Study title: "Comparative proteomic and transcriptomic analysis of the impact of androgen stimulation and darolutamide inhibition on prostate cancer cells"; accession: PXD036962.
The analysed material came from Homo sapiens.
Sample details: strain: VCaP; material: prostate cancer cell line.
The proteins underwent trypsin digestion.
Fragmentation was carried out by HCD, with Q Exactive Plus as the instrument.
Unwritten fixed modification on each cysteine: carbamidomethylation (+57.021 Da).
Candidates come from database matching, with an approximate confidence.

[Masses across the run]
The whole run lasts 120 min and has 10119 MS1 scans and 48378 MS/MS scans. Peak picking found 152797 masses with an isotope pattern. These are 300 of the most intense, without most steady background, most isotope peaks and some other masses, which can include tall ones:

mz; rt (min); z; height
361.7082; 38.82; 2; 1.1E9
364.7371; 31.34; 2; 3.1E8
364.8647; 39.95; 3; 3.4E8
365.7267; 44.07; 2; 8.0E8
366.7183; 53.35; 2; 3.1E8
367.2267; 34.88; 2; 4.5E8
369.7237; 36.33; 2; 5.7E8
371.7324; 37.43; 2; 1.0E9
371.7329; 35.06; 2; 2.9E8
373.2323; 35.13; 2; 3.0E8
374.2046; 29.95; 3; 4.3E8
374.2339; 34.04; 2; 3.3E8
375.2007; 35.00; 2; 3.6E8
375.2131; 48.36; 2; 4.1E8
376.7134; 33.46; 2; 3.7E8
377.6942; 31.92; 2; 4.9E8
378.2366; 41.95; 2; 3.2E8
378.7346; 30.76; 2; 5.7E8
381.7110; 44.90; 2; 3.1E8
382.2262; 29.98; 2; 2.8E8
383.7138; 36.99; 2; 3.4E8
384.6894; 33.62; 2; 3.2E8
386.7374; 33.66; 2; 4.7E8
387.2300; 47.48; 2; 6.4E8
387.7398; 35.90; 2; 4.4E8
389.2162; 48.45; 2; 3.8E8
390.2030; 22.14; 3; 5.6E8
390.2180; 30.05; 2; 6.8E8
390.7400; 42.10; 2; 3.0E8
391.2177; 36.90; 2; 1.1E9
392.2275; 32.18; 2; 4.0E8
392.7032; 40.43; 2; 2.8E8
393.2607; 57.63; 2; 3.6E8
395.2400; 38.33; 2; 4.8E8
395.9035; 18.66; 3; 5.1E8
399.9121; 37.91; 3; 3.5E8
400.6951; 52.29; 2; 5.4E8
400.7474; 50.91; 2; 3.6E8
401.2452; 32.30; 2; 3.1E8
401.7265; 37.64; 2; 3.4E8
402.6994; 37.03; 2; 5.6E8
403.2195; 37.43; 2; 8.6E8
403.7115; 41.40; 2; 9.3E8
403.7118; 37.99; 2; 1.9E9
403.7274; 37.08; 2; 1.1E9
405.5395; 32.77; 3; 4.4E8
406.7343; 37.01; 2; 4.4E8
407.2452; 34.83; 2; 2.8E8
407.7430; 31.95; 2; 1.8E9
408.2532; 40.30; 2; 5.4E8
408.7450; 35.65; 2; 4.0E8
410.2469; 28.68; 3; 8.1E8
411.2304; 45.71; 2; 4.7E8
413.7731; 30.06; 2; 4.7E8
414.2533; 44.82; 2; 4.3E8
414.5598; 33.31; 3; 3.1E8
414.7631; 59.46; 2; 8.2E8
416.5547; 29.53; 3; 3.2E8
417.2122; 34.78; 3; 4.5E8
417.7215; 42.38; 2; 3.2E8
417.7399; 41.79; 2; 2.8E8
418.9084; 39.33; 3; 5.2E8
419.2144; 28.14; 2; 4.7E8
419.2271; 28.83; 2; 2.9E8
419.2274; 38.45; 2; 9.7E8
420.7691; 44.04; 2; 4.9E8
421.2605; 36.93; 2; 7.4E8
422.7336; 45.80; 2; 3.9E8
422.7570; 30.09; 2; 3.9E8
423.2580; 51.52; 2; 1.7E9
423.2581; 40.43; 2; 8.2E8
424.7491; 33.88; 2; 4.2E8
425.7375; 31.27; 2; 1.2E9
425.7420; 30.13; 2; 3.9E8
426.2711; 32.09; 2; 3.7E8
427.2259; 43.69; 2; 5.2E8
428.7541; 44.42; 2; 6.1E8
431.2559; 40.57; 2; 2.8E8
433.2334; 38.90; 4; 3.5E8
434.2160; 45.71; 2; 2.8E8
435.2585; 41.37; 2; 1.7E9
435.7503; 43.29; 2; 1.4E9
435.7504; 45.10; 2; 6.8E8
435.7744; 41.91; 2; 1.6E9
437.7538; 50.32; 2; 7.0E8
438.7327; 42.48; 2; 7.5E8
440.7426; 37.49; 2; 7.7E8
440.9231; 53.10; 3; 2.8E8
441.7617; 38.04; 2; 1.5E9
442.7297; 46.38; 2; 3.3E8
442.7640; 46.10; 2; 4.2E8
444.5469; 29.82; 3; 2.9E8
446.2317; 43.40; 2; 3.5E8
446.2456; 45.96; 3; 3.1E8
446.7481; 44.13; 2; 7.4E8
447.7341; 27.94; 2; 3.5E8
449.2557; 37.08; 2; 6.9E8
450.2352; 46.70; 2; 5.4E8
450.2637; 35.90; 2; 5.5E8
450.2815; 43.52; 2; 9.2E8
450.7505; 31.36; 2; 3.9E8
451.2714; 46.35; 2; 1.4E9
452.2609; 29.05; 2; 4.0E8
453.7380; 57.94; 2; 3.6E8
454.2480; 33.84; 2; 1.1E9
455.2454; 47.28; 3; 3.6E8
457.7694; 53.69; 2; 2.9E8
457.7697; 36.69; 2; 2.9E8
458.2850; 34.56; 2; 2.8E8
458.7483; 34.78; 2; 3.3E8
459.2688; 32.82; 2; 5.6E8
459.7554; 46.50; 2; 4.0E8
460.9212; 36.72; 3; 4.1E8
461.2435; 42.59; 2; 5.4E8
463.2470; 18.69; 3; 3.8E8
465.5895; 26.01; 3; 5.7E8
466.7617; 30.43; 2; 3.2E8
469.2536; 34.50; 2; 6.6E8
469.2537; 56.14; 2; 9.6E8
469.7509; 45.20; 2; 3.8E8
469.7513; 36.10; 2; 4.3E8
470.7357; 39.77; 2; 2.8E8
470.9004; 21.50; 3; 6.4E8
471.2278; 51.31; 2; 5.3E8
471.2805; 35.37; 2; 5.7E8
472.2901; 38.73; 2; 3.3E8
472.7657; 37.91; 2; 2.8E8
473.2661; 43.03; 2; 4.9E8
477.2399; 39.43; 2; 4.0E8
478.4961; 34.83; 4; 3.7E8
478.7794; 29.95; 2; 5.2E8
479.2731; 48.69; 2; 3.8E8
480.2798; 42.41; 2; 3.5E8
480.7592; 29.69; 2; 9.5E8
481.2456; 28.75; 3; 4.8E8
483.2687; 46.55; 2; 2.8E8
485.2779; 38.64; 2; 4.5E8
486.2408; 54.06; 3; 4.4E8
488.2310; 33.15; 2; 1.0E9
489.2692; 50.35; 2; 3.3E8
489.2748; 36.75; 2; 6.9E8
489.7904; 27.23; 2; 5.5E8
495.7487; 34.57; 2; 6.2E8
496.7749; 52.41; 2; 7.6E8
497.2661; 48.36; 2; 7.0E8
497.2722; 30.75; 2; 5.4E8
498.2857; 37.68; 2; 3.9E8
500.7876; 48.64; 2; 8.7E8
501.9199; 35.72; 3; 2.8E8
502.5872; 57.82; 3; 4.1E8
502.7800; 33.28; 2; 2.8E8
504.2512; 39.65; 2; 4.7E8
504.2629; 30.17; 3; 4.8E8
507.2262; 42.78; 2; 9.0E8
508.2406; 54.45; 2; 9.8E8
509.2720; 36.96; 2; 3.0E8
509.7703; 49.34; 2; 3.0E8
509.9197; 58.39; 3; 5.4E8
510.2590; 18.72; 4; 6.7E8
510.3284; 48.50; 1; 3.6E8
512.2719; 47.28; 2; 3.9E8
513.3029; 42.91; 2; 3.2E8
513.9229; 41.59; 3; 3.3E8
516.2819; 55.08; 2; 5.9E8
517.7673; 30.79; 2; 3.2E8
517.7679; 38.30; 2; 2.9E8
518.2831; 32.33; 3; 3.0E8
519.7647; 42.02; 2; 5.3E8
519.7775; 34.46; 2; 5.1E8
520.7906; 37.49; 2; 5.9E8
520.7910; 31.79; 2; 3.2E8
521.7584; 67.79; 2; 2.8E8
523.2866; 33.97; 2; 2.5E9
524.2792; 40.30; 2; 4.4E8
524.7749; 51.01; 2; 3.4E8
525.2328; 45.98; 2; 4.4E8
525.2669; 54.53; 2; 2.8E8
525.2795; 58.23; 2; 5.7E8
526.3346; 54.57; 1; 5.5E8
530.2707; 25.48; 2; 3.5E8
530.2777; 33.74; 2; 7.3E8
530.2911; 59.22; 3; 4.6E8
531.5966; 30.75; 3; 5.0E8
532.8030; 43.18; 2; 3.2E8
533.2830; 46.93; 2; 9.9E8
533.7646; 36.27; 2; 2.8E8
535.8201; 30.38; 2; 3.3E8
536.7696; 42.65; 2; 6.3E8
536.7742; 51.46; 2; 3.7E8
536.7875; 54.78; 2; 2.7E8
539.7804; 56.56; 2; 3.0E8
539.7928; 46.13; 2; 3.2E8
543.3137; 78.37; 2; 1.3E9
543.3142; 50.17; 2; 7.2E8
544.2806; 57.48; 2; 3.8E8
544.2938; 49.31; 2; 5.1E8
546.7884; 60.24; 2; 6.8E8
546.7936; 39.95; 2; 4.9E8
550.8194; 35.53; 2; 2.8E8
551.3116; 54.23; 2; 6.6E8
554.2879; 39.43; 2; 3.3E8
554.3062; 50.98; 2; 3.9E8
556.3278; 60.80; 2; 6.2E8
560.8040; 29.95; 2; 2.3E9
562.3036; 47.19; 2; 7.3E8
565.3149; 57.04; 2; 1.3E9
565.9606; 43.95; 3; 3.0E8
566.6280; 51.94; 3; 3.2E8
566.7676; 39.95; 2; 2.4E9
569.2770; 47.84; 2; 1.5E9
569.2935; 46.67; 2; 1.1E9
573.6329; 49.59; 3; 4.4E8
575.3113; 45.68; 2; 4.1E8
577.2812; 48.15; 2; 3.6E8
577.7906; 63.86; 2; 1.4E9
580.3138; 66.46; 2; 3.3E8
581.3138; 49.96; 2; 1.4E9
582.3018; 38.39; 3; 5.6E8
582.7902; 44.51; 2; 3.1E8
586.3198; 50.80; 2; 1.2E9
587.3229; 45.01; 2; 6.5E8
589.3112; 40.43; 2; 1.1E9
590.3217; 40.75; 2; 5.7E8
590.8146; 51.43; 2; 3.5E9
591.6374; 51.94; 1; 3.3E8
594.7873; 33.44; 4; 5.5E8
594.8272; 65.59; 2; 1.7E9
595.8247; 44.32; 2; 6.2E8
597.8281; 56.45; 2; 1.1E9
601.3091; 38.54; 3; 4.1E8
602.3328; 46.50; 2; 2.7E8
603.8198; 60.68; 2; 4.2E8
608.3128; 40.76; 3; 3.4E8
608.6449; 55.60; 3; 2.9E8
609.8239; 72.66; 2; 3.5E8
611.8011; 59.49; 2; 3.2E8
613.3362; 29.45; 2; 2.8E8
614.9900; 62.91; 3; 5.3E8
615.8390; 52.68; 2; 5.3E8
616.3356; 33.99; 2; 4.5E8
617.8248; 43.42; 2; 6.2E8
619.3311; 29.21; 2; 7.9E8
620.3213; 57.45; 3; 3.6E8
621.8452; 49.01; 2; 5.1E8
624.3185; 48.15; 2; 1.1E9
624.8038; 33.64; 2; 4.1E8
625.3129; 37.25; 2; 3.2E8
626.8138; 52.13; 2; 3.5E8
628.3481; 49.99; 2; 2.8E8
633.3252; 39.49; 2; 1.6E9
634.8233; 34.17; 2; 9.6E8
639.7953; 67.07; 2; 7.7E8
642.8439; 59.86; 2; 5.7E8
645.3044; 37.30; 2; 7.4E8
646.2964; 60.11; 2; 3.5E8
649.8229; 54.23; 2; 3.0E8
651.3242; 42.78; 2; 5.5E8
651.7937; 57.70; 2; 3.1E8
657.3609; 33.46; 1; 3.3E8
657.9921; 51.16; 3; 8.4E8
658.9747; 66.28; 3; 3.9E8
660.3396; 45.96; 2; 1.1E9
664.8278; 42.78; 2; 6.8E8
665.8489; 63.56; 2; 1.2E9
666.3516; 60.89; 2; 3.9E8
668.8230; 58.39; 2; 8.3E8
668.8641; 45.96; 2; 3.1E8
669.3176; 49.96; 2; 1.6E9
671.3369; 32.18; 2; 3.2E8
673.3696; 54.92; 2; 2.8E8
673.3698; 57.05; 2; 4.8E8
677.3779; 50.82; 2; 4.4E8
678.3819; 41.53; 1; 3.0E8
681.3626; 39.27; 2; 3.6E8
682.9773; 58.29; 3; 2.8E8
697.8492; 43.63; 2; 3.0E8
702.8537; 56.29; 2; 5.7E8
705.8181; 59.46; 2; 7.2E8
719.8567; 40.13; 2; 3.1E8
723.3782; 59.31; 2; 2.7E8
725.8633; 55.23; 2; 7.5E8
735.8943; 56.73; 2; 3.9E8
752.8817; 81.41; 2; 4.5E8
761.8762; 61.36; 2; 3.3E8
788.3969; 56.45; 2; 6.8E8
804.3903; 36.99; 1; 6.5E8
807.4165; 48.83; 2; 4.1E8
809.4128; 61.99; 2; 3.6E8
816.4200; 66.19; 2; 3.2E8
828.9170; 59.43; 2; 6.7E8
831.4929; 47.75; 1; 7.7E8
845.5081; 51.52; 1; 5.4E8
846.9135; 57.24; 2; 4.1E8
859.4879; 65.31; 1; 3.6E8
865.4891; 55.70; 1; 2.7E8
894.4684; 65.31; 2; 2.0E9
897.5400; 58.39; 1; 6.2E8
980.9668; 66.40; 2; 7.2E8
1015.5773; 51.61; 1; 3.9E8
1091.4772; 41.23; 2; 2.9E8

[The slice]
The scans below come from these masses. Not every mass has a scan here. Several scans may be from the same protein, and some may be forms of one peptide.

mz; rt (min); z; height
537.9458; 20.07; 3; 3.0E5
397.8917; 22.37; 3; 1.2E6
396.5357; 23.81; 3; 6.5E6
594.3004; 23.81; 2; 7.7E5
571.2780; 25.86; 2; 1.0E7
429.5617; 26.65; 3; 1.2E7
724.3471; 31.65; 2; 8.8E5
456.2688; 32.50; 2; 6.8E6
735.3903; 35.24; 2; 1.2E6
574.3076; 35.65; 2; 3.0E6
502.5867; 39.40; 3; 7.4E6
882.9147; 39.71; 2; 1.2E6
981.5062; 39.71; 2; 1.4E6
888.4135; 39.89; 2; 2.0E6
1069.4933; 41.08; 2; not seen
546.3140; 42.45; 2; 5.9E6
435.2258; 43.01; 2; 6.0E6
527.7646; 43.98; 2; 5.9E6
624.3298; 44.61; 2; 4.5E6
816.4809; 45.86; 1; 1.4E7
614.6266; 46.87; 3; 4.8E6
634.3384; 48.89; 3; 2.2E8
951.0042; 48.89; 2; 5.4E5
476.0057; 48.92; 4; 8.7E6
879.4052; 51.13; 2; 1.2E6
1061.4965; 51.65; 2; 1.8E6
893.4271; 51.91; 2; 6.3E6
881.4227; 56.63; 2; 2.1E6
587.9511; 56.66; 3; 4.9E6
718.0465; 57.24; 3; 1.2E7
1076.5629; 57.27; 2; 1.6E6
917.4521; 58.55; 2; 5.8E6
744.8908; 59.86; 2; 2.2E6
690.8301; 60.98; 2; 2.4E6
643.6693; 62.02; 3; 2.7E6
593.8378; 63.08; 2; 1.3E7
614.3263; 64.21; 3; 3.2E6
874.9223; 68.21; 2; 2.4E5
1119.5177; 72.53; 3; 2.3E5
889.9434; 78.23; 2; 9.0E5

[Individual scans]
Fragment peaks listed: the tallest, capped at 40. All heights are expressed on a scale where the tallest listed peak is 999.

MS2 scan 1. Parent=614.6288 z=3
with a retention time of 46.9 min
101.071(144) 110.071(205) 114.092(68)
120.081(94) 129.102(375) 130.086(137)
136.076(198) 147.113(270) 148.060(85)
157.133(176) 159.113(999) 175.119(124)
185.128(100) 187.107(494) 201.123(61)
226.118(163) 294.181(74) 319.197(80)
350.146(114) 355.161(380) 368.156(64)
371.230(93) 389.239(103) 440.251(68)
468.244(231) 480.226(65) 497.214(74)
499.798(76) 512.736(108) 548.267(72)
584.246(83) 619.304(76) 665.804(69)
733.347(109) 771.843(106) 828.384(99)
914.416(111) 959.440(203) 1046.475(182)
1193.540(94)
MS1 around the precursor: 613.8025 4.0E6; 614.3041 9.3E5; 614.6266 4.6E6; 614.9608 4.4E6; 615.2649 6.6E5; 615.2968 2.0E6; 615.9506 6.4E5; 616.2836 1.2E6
Assignment: SVLPDHFSPENANDTAK, almost certain
What each peak is:
110.071,imm. H
120.081,imm. F
129.102,y1-H2O
130.086,y1-NH3
147.113,y1
159.113,a2
187.107,b2
201.123,y2-NH3
319.197,y3
350.146,int PDH
480.226,y9++
497.214,int PDHF
548.267,y5
584.246,int PDHFS
619.304,y6
665.804,y12++
733.347,y7
771.843,y14++
828.384,y15++
959.440,y9
1046.475,y10
1193.540,y11

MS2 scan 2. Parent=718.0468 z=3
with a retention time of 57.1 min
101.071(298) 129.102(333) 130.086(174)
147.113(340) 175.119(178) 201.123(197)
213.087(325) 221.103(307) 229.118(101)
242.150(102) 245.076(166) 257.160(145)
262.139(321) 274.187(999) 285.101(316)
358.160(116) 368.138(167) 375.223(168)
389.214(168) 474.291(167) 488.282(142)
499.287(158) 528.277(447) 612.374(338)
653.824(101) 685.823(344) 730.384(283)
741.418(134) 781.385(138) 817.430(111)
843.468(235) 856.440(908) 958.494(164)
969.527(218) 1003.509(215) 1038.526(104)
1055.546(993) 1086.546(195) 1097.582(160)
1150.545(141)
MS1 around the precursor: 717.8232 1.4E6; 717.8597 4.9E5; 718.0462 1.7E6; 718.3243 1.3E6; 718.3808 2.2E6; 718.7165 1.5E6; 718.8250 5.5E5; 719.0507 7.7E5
Assignment: KQELIEDLQPDINQNVQK, almost certain
What each peak is:
101.071,imm. Q
129.102,y1-H2O
130.086,y1-NH3
147.113,y1
201.123,int DL-CO
213.087,int PD
229.118,int DL
242.150,int LQ
245.076,int ED
257.160,b2
358.160,int IED
488.282,y4
499.287,b4
528.277,y9++
612.374,b5
730.384,y6
741.418,b6
843.468,y7
856.440,b7
958.494,y8
969.527,b8
1003.509,b17++
1038.526,y9-NH3
1055.546,y9
1097.582,b9
Likely co-fragmented peptide: M(ox)HM(ox)WVEDVLDK (2+, m/z 717.82): y2 262.139, b2 285.101, y3 375.223, y4 474.291, y7 817.430, y9 1150.545

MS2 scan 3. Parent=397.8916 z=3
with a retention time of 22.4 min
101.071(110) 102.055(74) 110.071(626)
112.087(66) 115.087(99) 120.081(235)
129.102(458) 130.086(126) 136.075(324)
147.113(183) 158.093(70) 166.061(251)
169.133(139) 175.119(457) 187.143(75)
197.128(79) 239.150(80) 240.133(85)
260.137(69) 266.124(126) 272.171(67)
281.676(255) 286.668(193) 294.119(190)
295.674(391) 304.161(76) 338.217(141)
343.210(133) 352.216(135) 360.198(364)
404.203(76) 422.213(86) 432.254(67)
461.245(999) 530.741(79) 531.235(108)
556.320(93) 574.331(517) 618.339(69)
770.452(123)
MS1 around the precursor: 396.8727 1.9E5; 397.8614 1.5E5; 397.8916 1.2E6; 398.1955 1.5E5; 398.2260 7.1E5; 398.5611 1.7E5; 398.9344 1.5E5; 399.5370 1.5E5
Assignment: (fo)-HQKPVLTGQR, highly likely
What each peak is:
101.071,imm. Q
110.071,imm. H
112.087,imm. R-NH3
158.093,y1-NH3
166.061,b1
169.133,int PV-CO
175.119,y1
197.128,int PV
260.137,b4++
266.124,a2
294.119,b2
360.198,y3
404.203,b3-H2O
422.213,b3
461.245,y4
556.320,y5-H2O
574.331,y5
618.339,b5
770.452,y7

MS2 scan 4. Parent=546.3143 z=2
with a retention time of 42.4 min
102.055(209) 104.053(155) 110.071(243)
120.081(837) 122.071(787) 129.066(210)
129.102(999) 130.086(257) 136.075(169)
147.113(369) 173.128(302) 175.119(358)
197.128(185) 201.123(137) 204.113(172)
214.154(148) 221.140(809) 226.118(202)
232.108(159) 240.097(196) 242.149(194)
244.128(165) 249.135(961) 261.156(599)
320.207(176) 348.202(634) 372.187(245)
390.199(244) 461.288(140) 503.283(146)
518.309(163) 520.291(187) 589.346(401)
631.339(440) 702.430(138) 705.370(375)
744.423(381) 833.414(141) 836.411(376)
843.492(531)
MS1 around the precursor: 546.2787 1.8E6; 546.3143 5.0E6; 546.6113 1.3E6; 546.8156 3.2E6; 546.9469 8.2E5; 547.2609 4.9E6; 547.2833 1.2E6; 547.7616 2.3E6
Assignment: IHPLQIENK, more likely than not or IPHLQIENK, less likely
The peaks leave doubt about the order of one residue pair.
What each peak is, taking the likeliest candidate:
102.055,imm. E
110.071,imm. H
129.102,y1-H2O
130.086,y1-NH3
147.113,y1
244.128,y2-NH3
261.156,y2
320.207,a3
348.202,b3
372.187,y3-H2O
390.199,y3
461.288,b4
503.283,y4
589.346,b5
631.339,y5
702.430,b6
744.423,y6

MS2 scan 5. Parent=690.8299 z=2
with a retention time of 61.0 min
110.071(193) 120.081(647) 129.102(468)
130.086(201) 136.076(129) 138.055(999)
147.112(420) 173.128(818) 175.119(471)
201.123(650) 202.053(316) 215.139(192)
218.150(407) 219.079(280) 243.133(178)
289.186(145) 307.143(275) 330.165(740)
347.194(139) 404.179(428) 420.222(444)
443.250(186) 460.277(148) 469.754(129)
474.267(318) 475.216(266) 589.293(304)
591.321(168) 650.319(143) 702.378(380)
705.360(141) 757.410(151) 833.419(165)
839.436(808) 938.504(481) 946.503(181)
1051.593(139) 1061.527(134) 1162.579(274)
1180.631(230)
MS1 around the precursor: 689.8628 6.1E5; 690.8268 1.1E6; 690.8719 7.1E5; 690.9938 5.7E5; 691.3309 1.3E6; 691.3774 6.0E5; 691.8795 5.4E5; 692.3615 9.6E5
Assignment: AM(ox)TDLQNMLEAK, almost certain
What each peak is:
129.102,y1-H2O
130.086,y1-NH3
147.112,y1
201.123,y2-NH3
218.150,y2
219.079,b2
330.165,y3-NH3
347.194,y3
443.250,y4-NH3
460.277,y4
591.321,y5
705.360,y6
833.419,y7
946.503,y8
1061.527,y9
1162.579,y10
Likely co-fragmented peptide: TVEIVHIDIADR (2+, m/z 690.88): y1 175.119, y4 474.267, y5 589.293, y6 702.378, y7 839.436, y8 938.504, y9 1051.593, y10 1180.631

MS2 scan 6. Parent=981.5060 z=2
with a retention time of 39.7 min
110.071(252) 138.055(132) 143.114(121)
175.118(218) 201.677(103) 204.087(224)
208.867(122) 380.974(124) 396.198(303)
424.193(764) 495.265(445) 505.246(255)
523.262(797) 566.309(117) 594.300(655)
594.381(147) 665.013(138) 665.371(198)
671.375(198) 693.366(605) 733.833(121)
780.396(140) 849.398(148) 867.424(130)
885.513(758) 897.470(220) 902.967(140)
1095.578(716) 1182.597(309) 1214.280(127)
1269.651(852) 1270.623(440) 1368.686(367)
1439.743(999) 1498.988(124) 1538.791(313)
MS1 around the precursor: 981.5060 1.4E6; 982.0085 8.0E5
Assignment: ASAGHVAVSSPTPETGPLQR, highly likely
What each peak is:
110.071,imm. H
175.118,y1
396.198,a5
424.193,b5
495.265,a6
505.246,b6-H2O
523.262,b6
594.300,b7
665.371,a8
671.375,y6
693.366,b8
780.396,b9
867.424,b10
897.470,y8
1095.578,y10
1182.597,y11
1269.651,y12
1368.686,y13
1439.743,y14
1538.791,y15

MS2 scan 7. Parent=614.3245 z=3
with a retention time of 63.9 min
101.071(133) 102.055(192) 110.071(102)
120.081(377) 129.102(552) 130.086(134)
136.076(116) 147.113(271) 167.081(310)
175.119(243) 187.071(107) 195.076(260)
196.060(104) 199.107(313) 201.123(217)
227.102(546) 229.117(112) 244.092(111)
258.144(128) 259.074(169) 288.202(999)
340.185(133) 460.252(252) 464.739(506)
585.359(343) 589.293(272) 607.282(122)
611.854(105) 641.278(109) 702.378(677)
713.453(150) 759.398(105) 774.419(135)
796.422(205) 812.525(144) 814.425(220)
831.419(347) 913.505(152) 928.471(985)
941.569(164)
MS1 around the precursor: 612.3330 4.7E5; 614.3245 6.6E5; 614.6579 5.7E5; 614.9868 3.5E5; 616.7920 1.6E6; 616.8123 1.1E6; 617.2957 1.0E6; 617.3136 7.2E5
Assignment: LKGEIDASVPELEGDLR, almost certain
What each peak is:
102.055,imm. E
175.119,y1
187.071,int GE
199.107,int PE-CO
201.123,int ID-CO
227.102,int PE
229.117,int ID
258.144,int ASV
288.202,y2
340.185,int PEL
460.252,y4
464.739,y8++
589.293,y5
641.278,int PELEGD
702.378,y6
796.422,b8-H2O
814.425,b8
831.419,y7
913.505,b9
928.471,y8

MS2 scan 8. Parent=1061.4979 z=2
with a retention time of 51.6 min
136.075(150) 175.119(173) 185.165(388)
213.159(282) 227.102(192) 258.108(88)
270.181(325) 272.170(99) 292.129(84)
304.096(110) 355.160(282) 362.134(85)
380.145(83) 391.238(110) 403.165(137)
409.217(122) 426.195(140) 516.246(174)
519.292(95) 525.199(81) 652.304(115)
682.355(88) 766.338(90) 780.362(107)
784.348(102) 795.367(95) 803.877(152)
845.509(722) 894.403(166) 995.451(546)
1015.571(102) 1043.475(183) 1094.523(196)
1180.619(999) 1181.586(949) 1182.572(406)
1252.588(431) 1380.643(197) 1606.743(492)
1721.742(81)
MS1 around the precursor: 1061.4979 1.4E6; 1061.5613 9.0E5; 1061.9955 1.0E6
Assignment: LVGMDPEQASVTNQNEYAR, almost certain
What each peak is:
136.075,imm. Y
175.119,y1
185.165,a2
213.159,b2
227.102,int PE
258.108,int EQ
270.181,b3
304.096,int GMD
355.160,int PEQ
403.165,int VGMD
409.217,y3
426.195,int PEQA
516.246,b5
652.304,y5
780.362,y6
795.367,y14-NH3++
803.877,y14++
894.403,y7
995.451,y8
1094.523,y9
1252.588,y11
1380.643,y12
1606.743,y14

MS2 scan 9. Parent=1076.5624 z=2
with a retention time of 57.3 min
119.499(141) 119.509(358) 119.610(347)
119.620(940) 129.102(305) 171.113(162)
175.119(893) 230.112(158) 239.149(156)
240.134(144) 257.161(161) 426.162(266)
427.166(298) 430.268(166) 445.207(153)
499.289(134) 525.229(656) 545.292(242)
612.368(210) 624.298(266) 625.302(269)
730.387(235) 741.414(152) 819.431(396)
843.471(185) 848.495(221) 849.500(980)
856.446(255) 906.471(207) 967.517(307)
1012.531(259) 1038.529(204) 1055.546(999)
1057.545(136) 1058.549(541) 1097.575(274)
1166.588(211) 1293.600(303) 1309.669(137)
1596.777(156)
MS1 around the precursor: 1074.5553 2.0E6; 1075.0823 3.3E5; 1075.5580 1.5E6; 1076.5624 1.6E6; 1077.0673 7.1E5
Same neutral mass as scan 2, at another charge and at about the same time. Shared peaks include scan 2's b4, b5, b6, b7, b9, y6, y7 and y9.
Assignment: KQELIEDLQPDINQNVQK, almost certain
What each peak is:
129.102,y1-H2O
239.149,b2-H2O
240.134,b2-NH3
257.161,b2
499.289,b4
612.368,b5
730.387,y6
741.414,b6
843.471,y7
856.446,b7
1012.531,y17++
1038.529,y9-NH3
1055.546,y9
1097.575,b9
1166.588,y10-NH3
1309.669,b11

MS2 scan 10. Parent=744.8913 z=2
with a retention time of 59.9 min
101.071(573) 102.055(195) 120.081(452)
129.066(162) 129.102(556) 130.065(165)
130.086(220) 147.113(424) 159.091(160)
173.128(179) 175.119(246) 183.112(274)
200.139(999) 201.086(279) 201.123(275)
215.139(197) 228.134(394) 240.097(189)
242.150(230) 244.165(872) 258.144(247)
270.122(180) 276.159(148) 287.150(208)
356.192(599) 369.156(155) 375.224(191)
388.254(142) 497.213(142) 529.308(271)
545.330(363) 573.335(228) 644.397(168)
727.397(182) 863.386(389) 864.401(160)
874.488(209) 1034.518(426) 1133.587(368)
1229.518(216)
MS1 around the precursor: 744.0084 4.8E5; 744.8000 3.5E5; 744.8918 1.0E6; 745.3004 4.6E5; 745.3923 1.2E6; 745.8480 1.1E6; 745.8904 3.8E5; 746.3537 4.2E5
Assignment: NLQVCTEVGLVEK, almost certain
What each peak is:
101.071,imm. Q
102.055,imm. E
129.102,y1-H2O
130.086,y1-NH3
147.113,y1
200.139,a2
228.134,b2
258.144,y2-H2O
356.192,b3
375.224,y3
545.330,y5
644.397,y6
874.488,y8
1034.518,y9
1133.587,y10

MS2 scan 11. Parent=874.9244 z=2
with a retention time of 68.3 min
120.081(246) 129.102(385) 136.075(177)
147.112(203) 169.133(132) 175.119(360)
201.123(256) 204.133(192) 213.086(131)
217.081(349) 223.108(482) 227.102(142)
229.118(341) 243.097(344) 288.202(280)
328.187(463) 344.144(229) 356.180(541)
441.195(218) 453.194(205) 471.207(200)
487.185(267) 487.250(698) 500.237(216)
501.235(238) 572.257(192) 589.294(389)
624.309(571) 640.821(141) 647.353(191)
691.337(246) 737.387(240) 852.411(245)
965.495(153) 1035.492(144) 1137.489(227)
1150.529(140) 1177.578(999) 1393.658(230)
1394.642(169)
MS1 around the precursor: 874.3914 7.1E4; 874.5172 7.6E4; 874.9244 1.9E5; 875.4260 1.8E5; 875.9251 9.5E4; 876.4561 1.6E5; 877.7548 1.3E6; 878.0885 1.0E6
Assignment: (fo)-VDIDTPDIDIHGPEGK, highly likely
What each peak is:
129.102,y1-H2O
147.112,y1
201.123,int DI-CO
204.133,y2
213.086,int PD
217.081,int DT
227.102,int PE
229.118,int DI
243.097,b2
328.187,a3
344.144,int DID
356.180,b3
441.195,int PDID
453.194,b4-H2O
471.207,b4
487.250,y5
572.257,b5
589.294,y11++
624.309,y6
691.337,int PDIDIH
737.387,y7
852.411,y8
965.495,y9
1177.578,y11
1393.658,y13

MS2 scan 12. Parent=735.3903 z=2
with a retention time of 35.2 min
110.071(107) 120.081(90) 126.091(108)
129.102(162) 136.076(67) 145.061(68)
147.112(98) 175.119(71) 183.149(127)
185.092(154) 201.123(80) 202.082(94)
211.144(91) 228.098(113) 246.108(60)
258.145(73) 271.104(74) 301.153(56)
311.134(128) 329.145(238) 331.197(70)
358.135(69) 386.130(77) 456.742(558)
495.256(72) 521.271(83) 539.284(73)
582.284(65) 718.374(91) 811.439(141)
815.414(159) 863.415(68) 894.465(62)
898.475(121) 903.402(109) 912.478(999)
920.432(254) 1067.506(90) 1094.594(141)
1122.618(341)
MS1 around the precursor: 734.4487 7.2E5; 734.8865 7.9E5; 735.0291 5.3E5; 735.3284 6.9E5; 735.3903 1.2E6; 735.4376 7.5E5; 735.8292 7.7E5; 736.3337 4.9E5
Assignment: SGTTPLPPGAATSPSK isolated at M+1, almost certain
What each peak is:
129.102,y1-H2O
145.061,b2
147.112,y1
183.149,int PL-CO
185.092,int SP
211.144,int PL
228.098,b3-H2O
246.108,b3
301.153,int GAAT
329.145,b4-H2O
331.197,y3
456.742,y10++
495.256,int PPGAAT
539.284,b6-H2O
718.374,y8
894.465,y10-H2O
912.478,y10
1122.618,y12

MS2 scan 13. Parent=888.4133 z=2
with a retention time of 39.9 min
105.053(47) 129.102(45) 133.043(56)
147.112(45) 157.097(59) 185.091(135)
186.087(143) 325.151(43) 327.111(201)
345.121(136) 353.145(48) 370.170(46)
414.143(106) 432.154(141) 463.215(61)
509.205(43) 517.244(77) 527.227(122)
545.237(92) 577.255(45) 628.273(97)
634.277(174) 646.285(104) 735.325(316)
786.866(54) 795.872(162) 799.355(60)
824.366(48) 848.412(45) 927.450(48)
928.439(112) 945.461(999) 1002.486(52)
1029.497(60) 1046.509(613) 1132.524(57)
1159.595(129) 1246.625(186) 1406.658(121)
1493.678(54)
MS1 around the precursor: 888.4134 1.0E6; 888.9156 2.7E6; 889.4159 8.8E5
Assignment: ANPSCSITPITGNNSDK, almost certain
What each peak is:
129.102,y1-H2O
133.043,imm. C(cam)
147.112,y1
157.097,int PS-CO
185.091,int PS
186.087,b2
327.111,int PSC-H2O
345.121,int PSC
353.145,b4-NH3
370.170,b4
432.154,int PSCS
463.215,y4
545.237,int PSCSI
577.255,y5
634.277,y6
646.285,int PSCSIT
735.325,y7
786.866,y15-H2O++
795.872,y15++
848.412,y8
927.450,y9-H2O
928.439,y9-NH3
945.461,y9
1046.509,y10
1159.595,y11
1246.625,y12
1406.658,y13
1493.678,y14

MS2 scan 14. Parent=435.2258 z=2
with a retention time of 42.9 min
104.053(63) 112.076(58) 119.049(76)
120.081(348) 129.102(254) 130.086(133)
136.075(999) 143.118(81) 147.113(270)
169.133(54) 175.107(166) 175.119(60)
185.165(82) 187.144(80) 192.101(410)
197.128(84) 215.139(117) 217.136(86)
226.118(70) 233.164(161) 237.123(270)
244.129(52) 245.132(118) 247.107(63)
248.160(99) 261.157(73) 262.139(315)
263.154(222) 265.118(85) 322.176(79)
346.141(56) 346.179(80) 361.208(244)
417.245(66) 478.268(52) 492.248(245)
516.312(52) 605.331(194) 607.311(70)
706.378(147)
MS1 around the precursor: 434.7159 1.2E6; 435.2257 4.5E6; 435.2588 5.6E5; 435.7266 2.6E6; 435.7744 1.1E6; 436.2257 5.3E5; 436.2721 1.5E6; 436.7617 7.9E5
Assignment: YTIMVDK, almost certain
What each peak is:
104.053,imm. M
129.102,y1-H2O
130.086,y1-NH3
136.075,imm. Y
147.113,y1
187.144,int TI-CO
197.128,int TI-H2O
215.139,int TI
217.136,int IM-CO
237.123,a2
244.129,y2-H2O
245.132,int IM
247.107,b2-H2O
262.139,y2
265.118,b2
346.141,int MVD
346.179,int TIM
361.208,y3
492.248,y4
605.331,y5
706.378,y6

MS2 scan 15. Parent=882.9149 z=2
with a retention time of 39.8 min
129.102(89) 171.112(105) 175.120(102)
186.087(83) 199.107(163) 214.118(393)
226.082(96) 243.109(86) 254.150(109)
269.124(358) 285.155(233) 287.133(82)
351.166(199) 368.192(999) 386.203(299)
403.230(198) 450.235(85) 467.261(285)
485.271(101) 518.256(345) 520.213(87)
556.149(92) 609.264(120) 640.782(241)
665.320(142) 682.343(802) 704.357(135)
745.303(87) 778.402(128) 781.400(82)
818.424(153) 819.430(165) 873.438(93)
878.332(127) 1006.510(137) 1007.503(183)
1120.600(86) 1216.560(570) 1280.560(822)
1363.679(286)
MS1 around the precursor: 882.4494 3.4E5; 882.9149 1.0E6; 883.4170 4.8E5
Assignment: VNATVPSNM(ox)MSVN(deam)GQAK, about even or VNATVPSNMM(ox)SVN(deam)GQAK, about even
The peaks do not settle the modification site.
What each peak is, taking the likeliest candidate:
129.102,y1-H2O
186.087,int NA
214.118,b2
269.124,int NAT-H2O
285.155,b3
287.133,int NAT
368.192,b4-H2O
386.203,b4
403.230,y4
467.261,b5-H2O
485.271,b5
518.256,y5
640.782,y12++
704.357,y7
1216.560,y12-CH4SO
1280.560,y12

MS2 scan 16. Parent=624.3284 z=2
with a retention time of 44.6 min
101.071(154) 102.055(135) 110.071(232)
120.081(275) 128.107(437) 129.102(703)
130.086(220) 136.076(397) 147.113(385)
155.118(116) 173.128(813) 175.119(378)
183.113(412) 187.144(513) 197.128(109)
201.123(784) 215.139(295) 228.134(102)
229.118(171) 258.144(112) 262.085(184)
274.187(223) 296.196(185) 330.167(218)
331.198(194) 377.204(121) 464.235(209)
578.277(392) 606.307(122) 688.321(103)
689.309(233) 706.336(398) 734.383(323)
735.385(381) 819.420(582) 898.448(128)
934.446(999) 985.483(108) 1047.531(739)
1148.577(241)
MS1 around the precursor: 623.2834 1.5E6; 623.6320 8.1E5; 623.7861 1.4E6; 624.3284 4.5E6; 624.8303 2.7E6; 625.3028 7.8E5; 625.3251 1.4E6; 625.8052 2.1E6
Assignment: VTLDLQNSTEK, almost certain
What each peak is:
101.071,imm. Q
102.055,imm. E
129.102,y1-H2O
130.086,y1-NH3
147.113,y1
173.128,a2
183.113,b2-H2O
187.144,int TL-CO
197.128,int TL-H2O
201.123,b2
215.139,int TL
229.118,int LD
258.144,y2-H2O
296.196,b3-H2O
330.167,int TLD
377.204,y3
464.235,y4
578.277,y5
688.321,y6-H2O
689.309,y6-NH3
706.336,y6
819.420,y7
934.446,y8
1047.531,y9
1148.577,y10

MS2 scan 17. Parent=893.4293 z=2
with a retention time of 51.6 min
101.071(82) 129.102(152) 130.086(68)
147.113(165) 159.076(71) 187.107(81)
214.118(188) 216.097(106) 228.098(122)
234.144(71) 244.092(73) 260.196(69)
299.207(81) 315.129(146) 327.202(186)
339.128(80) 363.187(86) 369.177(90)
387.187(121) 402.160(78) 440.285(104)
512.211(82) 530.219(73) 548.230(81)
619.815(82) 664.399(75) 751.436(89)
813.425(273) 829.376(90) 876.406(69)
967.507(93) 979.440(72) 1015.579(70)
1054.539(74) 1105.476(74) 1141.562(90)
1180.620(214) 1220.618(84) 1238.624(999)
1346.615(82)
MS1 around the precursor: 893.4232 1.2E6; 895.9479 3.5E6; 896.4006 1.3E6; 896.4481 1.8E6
Assignment: ASSSSQPSSSESGSFLLK, almost certain
What each peak is:
101.071,imm. Q
129.102,y1-H2O
130.086,y1-NH3
147.113,y1
159.076,b2
216.097,int SQ
228.098,b3-H2O
260.196,y2
315.129,b4-H2O
402.160,b5-H2O
530.219,b6-H2O
548.230,b6
619.815,y12++
664.399,y6
751.436,y7
967.507,y9
1054.539,y10
1141.562,y11
1220.618,y12-H2O
1238.624,y12

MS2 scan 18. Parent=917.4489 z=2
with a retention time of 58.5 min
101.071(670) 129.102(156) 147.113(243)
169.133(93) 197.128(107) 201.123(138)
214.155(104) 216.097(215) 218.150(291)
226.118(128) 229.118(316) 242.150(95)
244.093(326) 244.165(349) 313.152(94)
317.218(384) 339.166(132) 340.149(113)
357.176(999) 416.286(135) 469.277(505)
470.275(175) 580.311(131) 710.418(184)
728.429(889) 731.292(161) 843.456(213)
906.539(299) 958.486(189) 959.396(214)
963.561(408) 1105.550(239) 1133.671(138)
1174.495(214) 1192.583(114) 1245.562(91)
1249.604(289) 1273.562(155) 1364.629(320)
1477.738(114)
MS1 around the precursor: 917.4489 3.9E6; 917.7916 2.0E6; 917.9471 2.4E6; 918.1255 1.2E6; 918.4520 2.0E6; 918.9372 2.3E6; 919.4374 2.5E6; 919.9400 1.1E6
Assignment: LDQLDGSFDDPNTVVAK, almost certain
What each peak is:
101.071,imm. Q
129.102,y1-H2O
147.113,y1
201.123,a2
214.155,int QL-CO
216.097,int NT
218.150,y2
229.118,b2
242.150,int QL
244.093,int DQ
313.152,int PNT
317.218,y3
339.166,b3-H2O
340.149,b3-NH3
357.176,b3
416.286,y4
710.418,y7-H2O
728.429,y7
843.456,y8
958.486,y9
1105.550,y10
1192.583,y11
1249.604,y12
1364.629,y13
Likely co-fragmented peptide: TREDNDLDSQVSQEGLGPVLQPQPK (3+, m/z 917.46): y2 244.165, y4 469.277, b6 731.292, y8 906.539, y9 963.561, y11 1133.671, b10 1174.495, b11 1273.562

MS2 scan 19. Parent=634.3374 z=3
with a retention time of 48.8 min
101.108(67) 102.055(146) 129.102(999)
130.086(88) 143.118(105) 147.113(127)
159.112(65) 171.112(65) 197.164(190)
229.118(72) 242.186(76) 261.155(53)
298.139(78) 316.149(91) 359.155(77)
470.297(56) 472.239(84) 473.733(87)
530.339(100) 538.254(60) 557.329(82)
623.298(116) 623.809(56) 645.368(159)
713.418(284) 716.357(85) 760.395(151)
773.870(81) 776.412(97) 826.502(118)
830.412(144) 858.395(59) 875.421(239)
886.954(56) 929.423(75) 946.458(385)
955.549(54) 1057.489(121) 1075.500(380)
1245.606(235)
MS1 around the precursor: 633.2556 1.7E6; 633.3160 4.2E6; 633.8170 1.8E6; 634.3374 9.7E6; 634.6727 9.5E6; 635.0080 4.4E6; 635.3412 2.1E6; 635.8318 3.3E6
Assignment: KILDSVGIEADDDRLNK, almost certain
What each peak is:
101.108,a1
102.055,imm. E
129.102,y1-H2O
130.086,y1-NH3
143.118,int GI-CO
147.113,y1
171.112,int GI
229.118,int LD
242.186,b2
261.155,y2
298.139,int LDS-H2O
316.149,int LDS
359.155,int DSVG
470.297,b4
473.733,y8++
530.339,y4
538.254,y9++
557.329,b5
645.368,y5
713.418,b7
716.357,y13++
760.395,y6
773.870,y14++
826.502,b8
830.412,y15++
858.395,y7-NH3
875.421,y7
886.954,y16++
929.423,y8-NH3
946.458,y8
955.549,b9
1057.489,y9-H2O
1075.500,y9
1245.606,y11

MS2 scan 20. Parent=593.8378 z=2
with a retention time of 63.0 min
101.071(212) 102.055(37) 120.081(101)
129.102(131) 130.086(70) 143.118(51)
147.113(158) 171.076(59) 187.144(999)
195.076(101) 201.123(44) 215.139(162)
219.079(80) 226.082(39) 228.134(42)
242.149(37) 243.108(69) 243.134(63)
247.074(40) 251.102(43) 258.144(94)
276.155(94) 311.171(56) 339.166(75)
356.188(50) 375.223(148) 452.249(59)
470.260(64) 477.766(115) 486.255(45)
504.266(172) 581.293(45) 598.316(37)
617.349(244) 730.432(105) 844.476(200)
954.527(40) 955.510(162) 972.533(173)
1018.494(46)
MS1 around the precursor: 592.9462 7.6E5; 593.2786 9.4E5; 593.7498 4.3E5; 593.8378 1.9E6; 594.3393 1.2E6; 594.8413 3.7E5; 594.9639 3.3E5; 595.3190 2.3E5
Assignment: TLQNILEVEK, almost certain
What each peak is:
101.071,imm. Q
102.055,imm. E
129.102,y1-H2O
130.086,y1-NH3
147.113,y1
187.144,a2
215.139,b2
228.134,int NI
242.149,int LQ
243.108,int QN
243.134,int LE
258.144,y2-H2O
276.155,y2
375.223,y3
470.260,int NILE
477.766,y8-H2O++
486.255,y4-H2O
504.266,y4
617.349,y5
730.432,y6
844.476,y7
954.527,y8-H2O
955.510,y8-NH3
972.533,y8

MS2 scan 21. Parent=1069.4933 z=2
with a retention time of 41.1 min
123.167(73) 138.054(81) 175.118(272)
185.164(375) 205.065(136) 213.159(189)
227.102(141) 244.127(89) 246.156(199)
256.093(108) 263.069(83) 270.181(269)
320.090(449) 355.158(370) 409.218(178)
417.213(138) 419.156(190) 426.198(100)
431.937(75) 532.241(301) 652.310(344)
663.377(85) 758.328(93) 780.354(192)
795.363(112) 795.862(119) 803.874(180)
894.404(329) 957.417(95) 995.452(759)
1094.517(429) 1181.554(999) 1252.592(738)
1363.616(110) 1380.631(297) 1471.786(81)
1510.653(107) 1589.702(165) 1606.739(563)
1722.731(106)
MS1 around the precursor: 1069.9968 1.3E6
Against scan 8, the neutral mass is about 15.99 Da heavier. The peaks in common include scan 8's y6, y7, y8, y9, y11, y12, y14 and y14++. Shifted by that mass: scan 8's b5 to 532.241.
Assignment: LVGM(ox)DPEQASVTNQNEYAR, almost certain
What each peak is:
175.118,y1
185.164,a2
205.065,int GM(ox)
213.159,b2
227.102,int PE
246.156,y2
263.069,int M(ox)D
270.181,b3
320.090,int GM(ox)D
355.158,int PEQ
409.218,y3
417.213,b4
419.156,int VGM(ox)D
426.198,int PEQA
532.241,b5
652.310,y5
758.328,b7
780.354,y6
795.363,y14-NH3++
795.862,y14-NH3++ M+1
803.874,y14++
894.404,y7
995.452,y8
1094.517,y9
1181.554,y10
1252.592,y11
1363.616,y12-NH3
1380.631,y12
1589.702,y14-NH3
1606.739,y14

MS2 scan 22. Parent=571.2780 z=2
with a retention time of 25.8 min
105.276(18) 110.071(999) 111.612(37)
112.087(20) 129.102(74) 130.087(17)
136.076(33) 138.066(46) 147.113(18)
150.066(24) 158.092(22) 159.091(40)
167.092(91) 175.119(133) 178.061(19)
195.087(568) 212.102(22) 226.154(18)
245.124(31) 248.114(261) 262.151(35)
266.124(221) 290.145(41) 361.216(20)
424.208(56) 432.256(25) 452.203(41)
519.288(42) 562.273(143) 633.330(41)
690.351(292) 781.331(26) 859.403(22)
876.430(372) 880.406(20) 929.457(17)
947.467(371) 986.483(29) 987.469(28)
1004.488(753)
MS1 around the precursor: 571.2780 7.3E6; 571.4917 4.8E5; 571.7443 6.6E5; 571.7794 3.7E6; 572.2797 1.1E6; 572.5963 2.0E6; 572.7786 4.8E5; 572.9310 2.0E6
Assignment: HGAWGNSAVSR, almost certain
What each peak is:
110.071,imm. H
112.087,imm. R-NH3
158.092,y1-NH3
159.091,imm. W
167.092,a2
175.119,y1
195.087,b2
245.124,y2-NH3
248.114,b3-H2O
262.151,y2
266.124,b3
361.216,y3
424.208,a4
432.256,y4
452.203,b4
519.288,y5
562.273,parent-H2O++
633.330,y6
690.351,y7
781.331,b8
859.403,y8-NH3
876.430,y8
880.406,b9
929.457,y9-H2O
947.467,y9
986.483,y10-H2O
987.469,y10-NH3
1004.488,y10

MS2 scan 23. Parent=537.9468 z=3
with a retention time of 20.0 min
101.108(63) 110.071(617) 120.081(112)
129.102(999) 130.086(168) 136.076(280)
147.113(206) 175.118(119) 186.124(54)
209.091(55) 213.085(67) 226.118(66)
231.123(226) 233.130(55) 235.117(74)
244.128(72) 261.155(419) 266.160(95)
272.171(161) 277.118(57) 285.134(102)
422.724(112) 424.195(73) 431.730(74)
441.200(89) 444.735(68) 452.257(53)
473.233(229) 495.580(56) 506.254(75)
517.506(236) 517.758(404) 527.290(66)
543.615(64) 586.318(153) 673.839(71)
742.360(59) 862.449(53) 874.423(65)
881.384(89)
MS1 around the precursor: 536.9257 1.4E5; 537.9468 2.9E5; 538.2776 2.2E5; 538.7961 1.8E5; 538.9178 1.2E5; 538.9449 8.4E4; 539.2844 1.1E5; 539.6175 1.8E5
Assignment: KHFEANNGKLPDNK, highly likely
What each peak is:
101.108,a1
110.071,imm. H
120.081,imm. F
129.102,y1-H2O
130.086,y1-NH3
147.113,y1
244.128,y2-NH3
261.155,y2
266.160,b2
441.200,b8-NH3++
473.233,y4
586.318,y5
673.839,y12++
742.360,y13++
881.384,b8-NH3

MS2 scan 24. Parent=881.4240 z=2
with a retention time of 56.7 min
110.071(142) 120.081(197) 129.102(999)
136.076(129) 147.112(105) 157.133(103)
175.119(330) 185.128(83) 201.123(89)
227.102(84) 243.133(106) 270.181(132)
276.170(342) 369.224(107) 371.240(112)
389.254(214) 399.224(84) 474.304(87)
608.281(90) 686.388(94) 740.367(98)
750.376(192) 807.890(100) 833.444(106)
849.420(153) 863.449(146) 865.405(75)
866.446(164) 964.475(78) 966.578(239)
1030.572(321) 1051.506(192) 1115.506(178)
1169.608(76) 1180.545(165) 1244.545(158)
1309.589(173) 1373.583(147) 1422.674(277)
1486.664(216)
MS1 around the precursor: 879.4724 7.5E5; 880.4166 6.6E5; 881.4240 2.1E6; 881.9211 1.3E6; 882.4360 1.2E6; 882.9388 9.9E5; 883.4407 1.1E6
Assignment: FKLEESYDM(ox)ESVLR, almost certain
What each peak is:
120.081,imm. F
136.076,imm. Y
175.119,y1
276.170,b2
371.240,b3-H2O
389.254,b3
474.304,y4
686.388,y6-CH4SO
750.376,y6
807.890,y13++
849.420,parent-CH4SO++
865.405,y7
964.475,y8-CH4SO
1051.506,y9-CH4SO
1115.506,y9
1180.545,y10-CH4SO
1244.545,y10
1309.589,y11-CH4SO
1373.583,y11
1422.674,y12-CH4SO
1486.664,y12

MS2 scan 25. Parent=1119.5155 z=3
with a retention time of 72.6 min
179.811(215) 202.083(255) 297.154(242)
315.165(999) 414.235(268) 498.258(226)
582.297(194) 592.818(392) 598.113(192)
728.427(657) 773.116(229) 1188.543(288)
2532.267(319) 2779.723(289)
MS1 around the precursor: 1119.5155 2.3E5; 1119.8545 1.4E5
Assignment: NSLVSENEM(ox)MNEKLDQLDGSFDDPNTVVAK isolated at M+1, less likely or NSLVSENEMM(ox)NEKLDQLDGSFDDPNTVVAK isolated at M+1, less likely
The peaks do not settle the modification site.
What each peak is, taking the likeliest candidate:
202.083,b2
297.154,b3-H2O
315.165,b3
414.235,b4
728.427,y7

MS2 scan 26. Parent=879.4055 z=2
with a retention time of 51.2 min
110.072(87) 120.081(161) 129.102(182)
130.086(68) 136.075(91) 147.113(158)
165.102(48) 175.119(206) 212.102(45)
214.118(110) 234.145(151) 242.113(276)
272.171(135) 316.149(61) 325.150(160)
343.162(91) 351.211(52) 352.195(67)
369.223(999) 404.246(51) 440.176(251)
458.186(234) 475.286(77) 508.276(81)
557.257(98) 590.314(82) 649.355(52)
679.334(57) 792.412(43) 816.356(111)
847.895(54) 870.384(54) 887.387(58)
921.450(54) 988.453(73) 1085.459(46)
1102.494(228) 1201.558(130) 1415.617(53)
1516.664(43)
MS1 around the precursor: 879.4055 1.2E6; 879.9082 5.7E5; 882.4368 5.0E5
Assignment: (fo)-NVTDVVNTCHDAGISK, highly likely
What each peak is:
110.072,imm. H
129.102,y1-H2O
130.086,y1-NH3
147.113,y1
214.118,a2
234.145,y2
242.113,b2
316.149,int VTD
325.150,b3-H2O
343.162,b3
404.246,y4
440.176,b4-H2O
458.186,b4
475.286,y5
557.257,b5
590.314,y6
870.384,y8-NH3
988.453,y9
1085.459,y10-NH3
1102.494,y10
1201.558,y11

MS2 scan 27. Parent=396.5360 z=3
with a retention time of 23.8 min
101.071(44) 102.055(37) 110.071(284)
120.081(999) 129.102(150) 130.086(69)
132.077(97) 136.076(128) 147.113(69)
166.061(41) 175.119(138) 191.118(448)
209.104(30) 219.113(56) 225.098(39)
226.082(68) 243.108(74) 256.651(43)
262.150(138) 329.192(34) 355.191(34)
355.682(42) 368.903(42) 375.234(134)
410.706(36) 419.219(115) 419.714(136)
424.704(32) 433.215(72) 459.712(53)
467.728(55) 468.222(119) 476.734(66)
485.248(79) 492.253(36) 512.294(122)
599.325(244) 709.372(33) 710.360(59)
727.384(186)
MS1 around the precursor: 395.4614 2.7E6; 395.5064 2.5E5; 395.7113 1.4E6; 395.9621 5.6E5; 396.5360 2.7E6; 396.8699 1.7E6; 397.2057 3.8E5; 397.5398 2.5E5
Assignment: AFNQQSHLSR, almost certain
What each peak is:
101.071,imm. Q
110.071,imm. H
120.081,imm. F
175.119,y1
191.118,a2
219.113,b2
225.098,int SH
243.108,int NQ
256.651,y4++
262.150,y2
355.191,y6-H2O++
355.682,y6-NH3++
375.234,y3
419.219,y7-H2O++
419.714,y7-NH3++
476.734,y8-NH3++
485.248,y8++
512.294,y4
599.325,y5
709.372,y6-H2O
710.360,y6-NH3
727.384,y6

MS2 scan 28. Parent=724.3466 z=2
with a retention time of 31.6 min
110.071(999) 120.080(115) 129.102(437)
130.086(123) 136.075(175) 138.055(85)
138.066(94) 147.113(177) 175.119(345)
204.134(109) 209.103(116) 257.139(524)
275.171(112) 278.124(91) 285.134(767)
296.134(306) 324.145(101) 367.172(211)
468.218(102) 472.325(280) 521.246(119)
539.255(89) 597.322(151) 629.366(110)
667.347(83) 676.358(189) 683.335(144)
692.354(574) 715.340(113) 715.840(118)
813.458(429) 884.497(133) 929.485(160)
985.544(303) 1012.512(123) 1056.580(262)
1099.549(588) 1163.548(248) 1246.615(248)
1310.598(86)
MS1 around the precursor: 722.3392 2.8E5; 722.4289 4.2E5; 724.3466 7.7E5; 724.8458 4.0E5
Assignment: HFSM(ox)GNEVLQNR, highly likely
What each peak is:
110.071,imm. H
120.080,imm. F
175.119,y1
257.139,a2
285.134,b2
629.366,y5
715.340,parent-H2O++
715.840,parent-NH3++
929.485,y8
1012.512,y9-CH4SO
1099.549,y10-CH4SO
1163.548,y10
1246.615,y11-CH4SO
1310.598,y11

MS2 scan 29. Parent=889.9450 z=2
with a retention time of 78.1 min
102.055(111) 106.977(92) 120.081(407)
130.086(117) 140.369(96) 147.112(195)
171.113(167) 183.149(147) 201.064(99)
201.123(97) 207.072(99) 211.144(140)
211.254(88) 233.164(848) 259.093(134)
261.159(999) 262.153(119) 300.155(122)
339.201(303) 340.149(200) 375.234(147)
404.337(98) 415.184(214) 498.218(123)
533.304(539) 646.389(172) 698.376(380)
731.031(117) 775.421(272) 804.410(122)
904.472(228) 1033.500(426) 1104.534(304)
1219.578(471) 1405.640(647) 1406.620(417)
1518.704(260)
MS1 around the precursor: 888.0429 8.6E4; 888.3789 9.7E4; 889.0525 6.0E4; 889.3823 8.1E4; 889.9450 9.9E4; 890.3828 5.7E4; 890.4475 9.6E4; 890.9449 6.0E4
Assignment: IFLGEDAEEEIGTLSR, almost certain
What each peak is:
102.055,imm. E
120.081,imm. F
171.113,int LG
201.123,int LS
233.164,a2
259.093,int EE
261.159,b2
262.153,y2
300.155,int LGE
375.234,y3
415.184,int LGED
533.304,y5
646.389,y6
775.421,y7
904.472,y8
1033.500,y9
1104.534,y10
1219.578,y11
1405.640,y13
1518.704,y14

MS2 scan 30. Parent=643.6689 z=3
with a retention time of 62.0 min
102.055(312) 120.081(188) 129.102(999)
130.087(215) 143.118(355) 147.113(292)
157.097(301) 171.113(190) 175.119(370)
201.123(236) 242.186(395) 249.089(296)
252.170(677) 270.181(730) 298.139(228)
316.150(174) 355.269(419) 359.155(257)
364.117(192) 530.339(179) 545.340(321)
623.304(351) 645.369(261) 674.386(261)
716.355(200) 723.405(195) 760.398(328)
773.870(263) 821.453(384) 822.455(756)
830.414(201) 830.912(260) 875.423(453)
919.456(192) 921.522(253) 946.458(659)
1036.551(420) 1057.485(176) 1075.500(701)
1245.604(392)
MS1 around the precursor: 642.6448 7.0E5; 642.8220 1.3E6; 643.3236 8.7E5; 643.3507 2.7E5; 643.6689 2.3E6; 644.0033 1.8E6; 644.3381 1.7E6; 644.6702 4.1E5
Relative to scan 19, this peptide measures about 27.99 Da heavier. Shared peaks include that scan's y6, y7, y8, y9, y11, y13++, y14++ and y15++. Moved by the same mass: that scan's b2 to 270.181.
Assignment: (fo)-KILDSVGIEADDDRLNK, more likely than not or K(fo)ILDSVGIEADDDRLNK, less likely
The peaks do not settle the modification site.
What each peak is, taking the likeliest candidate:
102.055,imm. E
129.102,a1
130.087,y1-NH3
143.118,int GI-CO
147.113,y1
157.097,b1
171.113,int GI
242.186,a2
252.170,b2-H2O
270.181,b2
298.139,int LDS-H2O
316.150,int LDS
355.269,a3
359.155,int DSVG
530.339,y4
623.304,y11++
645.369,y5
716.355,y13++
723.405,b7-H2O
760.398,y6
773.870,y14++
830.414,y15++
830.912,y15++ M+1
875.423,y7
946.458,y8
1057.485,y9-H2O
1075.500,y9
1245.604,y11

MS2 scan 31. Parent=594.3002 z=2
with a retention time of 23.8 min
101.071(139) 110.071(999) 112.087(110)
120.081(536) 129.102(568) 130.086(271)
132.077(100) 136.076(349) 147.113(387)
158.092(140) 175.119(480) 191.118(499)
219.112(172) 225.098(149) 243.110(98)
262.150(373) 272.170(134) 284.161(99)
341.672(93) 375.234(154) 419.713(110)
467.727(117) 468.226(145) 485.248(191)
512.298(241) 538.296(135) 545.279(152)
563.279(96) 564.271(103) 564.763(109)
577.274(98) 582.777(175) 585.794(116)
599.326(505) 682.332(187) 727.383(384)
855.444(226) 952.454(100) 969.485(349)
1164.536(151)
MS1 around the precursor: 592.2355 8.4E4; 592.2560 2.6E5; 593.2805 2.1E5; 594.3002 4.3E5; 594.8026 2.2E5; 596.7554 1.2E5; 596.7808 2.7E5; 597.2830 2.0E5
The same neutral mass as scan 27, at another charge and at about the same time. Shared peaks include scan 27's b2, y1, y2, y3, y4, y5, y6 and y8++.
Assignment: AFNQQSHLSR, almost certain
What each peak is:
101.071,imm. Q
110.071,imm. H
112.087,imm. R-NH3
120.081,imm. F
158.092,y1-NH3
175.119,y1
191.118,a2
219.112,b2
225.098,int SH
243.110,int NQ
262.150,y2
375.234,y3
419.713,y7-NH3++
485.248,y8++
512.298,y4
599.326,y5
727.383,y6
855.444,y7
952.454,y8-NH3
969.485,y8

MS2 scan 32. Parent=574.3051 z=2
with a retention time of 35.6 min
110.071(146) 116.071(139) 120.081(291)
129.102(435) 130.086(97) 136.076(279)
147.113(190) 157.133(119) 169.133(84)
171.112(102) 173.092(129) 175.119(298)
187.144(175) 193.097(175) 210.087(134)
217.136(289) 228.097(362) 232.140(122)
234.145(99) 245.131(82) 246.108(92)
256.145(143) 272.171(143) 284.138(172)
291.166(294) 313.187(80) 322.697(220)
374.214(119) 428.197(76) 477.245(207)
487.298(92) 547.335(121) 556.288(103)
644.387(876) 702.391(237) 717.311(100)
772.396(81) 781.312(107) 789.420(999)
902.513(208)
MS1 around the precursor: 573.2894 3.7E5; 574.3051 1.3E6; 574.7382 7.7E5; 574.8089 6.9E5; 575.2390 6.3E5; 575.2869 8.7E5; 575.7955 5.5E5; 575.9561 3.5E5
Assignment: GSTISQSLAQR, almost certain
What each peak is:
175.119,y1
228.097,b3-H2O
246.108,b3
313.187,int LAQ
374.214,y3
487.298,y4
702.391,y6
772.396,y7-NH3
789.420,y7

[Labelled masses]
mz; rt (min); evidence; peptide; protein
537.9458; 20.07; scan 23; KHFEANNGKLPDNK; LARS1
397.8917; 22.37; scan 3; (fo)-HQKPVLTGQR; BZW2
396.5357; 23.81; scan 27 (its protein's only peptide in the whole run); AFNQQSHLSR; ZNF808 (or a close relative) (rests on one peptide)
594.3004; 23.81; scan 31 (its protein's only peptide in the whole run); AFNQQSHLSR; ZNF808 (or a close relative) (rests on one peptide)
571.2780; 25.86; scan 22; HGAWGNSAVSR; LRBA
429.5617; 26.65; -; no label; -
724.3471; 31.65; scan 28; HFSM(ox)GNEVLQNR; VPS16
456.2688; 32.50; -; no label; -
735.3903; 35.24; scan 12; SGTTPLPPGAATSPSK isolated at M+1; ZNF385B
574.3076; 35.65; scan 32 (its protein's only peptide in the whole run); GSTISQSLAQR; PLXNB3 (rests on one peptide)
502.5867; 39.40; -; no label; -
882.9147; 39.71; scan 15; VNATVPSNM(ox)MSVN(deam)GQAK (site uncertain); ACBD3
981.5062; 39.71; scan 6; ASAGHVAVSSPTPETGPLQR; NCAPD3
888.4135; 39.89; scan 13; ANPSCSITPITGNNSDK; ZNF385B
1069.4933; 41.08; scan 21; LVGM(ox)DPEQASVTNQNEYAR; ZDHHC20
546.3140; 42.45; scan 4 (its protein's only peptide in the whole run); IHPLQIENK (uncertain); CCDC168, if the peptide is right (rests on one peptide)
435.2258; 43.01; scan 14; YTIMVDK; NCAPD3
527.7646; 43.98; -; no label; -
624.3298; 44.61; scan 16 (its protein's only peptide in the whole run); VTLDLQNSTEK; HTT (rests on one peptide)
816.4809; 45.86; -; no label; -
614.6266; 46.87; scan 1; SVLPDHFSPENANDTAK; VPS35L
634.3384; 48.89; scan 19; KILDSVGIEADDDRLNK; RPLP2
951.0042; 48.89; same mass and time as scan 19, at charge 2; KILDSVGIEADDDRLNK; RPLP2
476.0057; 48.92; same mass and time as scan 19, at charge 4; KILDSVGIEADDDRLNK; RPLP2
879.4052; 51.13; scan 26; (fo)-NVTDVVNTCHDAGISK; RTCB
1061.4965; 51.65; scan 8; LVGMDPEQASVTNQNEYAR; ZDHHC20
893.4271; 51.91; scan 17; ASSSSQPSSSESGSFLLK; ZNF385B
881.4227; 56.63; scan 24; FKLEESYDM(ox)ESVLR; SERPINB6
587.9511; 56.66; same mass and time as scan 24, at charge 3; FKLEESYDM(ox)ESVLR; SERPINB6
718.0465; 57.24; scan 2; KQELIEDLQPDINQNVQK; HOOK1
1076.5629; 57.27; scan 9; KQELIEDLQPDINQNVQK; HOOK1
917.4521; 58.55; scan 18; LDQLDGSFDDPNTVVAK; HOOK1
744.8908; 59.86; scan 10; NLQVCTEVGLVEK; LRBA
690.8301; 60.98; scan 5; AM(ox)TDLQNMLEAK; GOLGA3
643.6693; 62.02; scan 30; (fo)-KILDSVGIEADDDRLNK (site uncertain); RPLP2
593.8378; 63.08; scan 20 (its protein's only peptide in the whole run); TLQNILEVEK; GLTP (rests on one peptide)
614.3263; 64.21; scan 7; LKGEIDASVPELEGDLR; AHNAK
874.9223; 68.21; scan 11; (fo)-VDIDTPDIDIHGPEGK; AHNAK
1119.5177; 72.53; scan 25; NSLVSENEM(ox)MNEKLDQLDGSFDDPNTVVAK isolated at M+1 (only a guess); HOOK1, if the peptide is right
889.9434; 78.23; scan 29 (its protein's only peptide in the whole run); IFLGEDAEEEIGTLSR; RBL2 (rests on one peptide)

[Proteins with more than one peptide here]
- Scans 2, 9 and 18: 2 peptides of Protein Hook homolog 1 (HOOK1, Q9UJC3). These scans cover residues 229-245 and 567-584 of its 728 residues. Scan 25 may belong here too.
- Scans 6 and 14: 2 peptides of Condensin-2 complex subunit D3 (NCAPD3, P42695). These scans cover residues 972-978 and 1320-1339 of its 1498 residues.
- Scans 7 and 11: 2 peptides of Neuroblast differentiation-associated protein AHNAK (AHNAK, Q09666). These scans cover residues 1795-1811 and 4096-4111 of its 5890 residues.
- Scans 10 and 22: 2 peptides of Lipopolysaccharide-responsive and beige-like anchor protein (LRBA, P50851). These scans cover residues 124-136 and 1965-1975 of its 2863 residues.
- Scans 12, 13 and 17: 3 peptides of Zinc finger protein 385B (ZNF385B, Q569K4). These scans cover residues 206-222 and 231-264 of its 471 residues.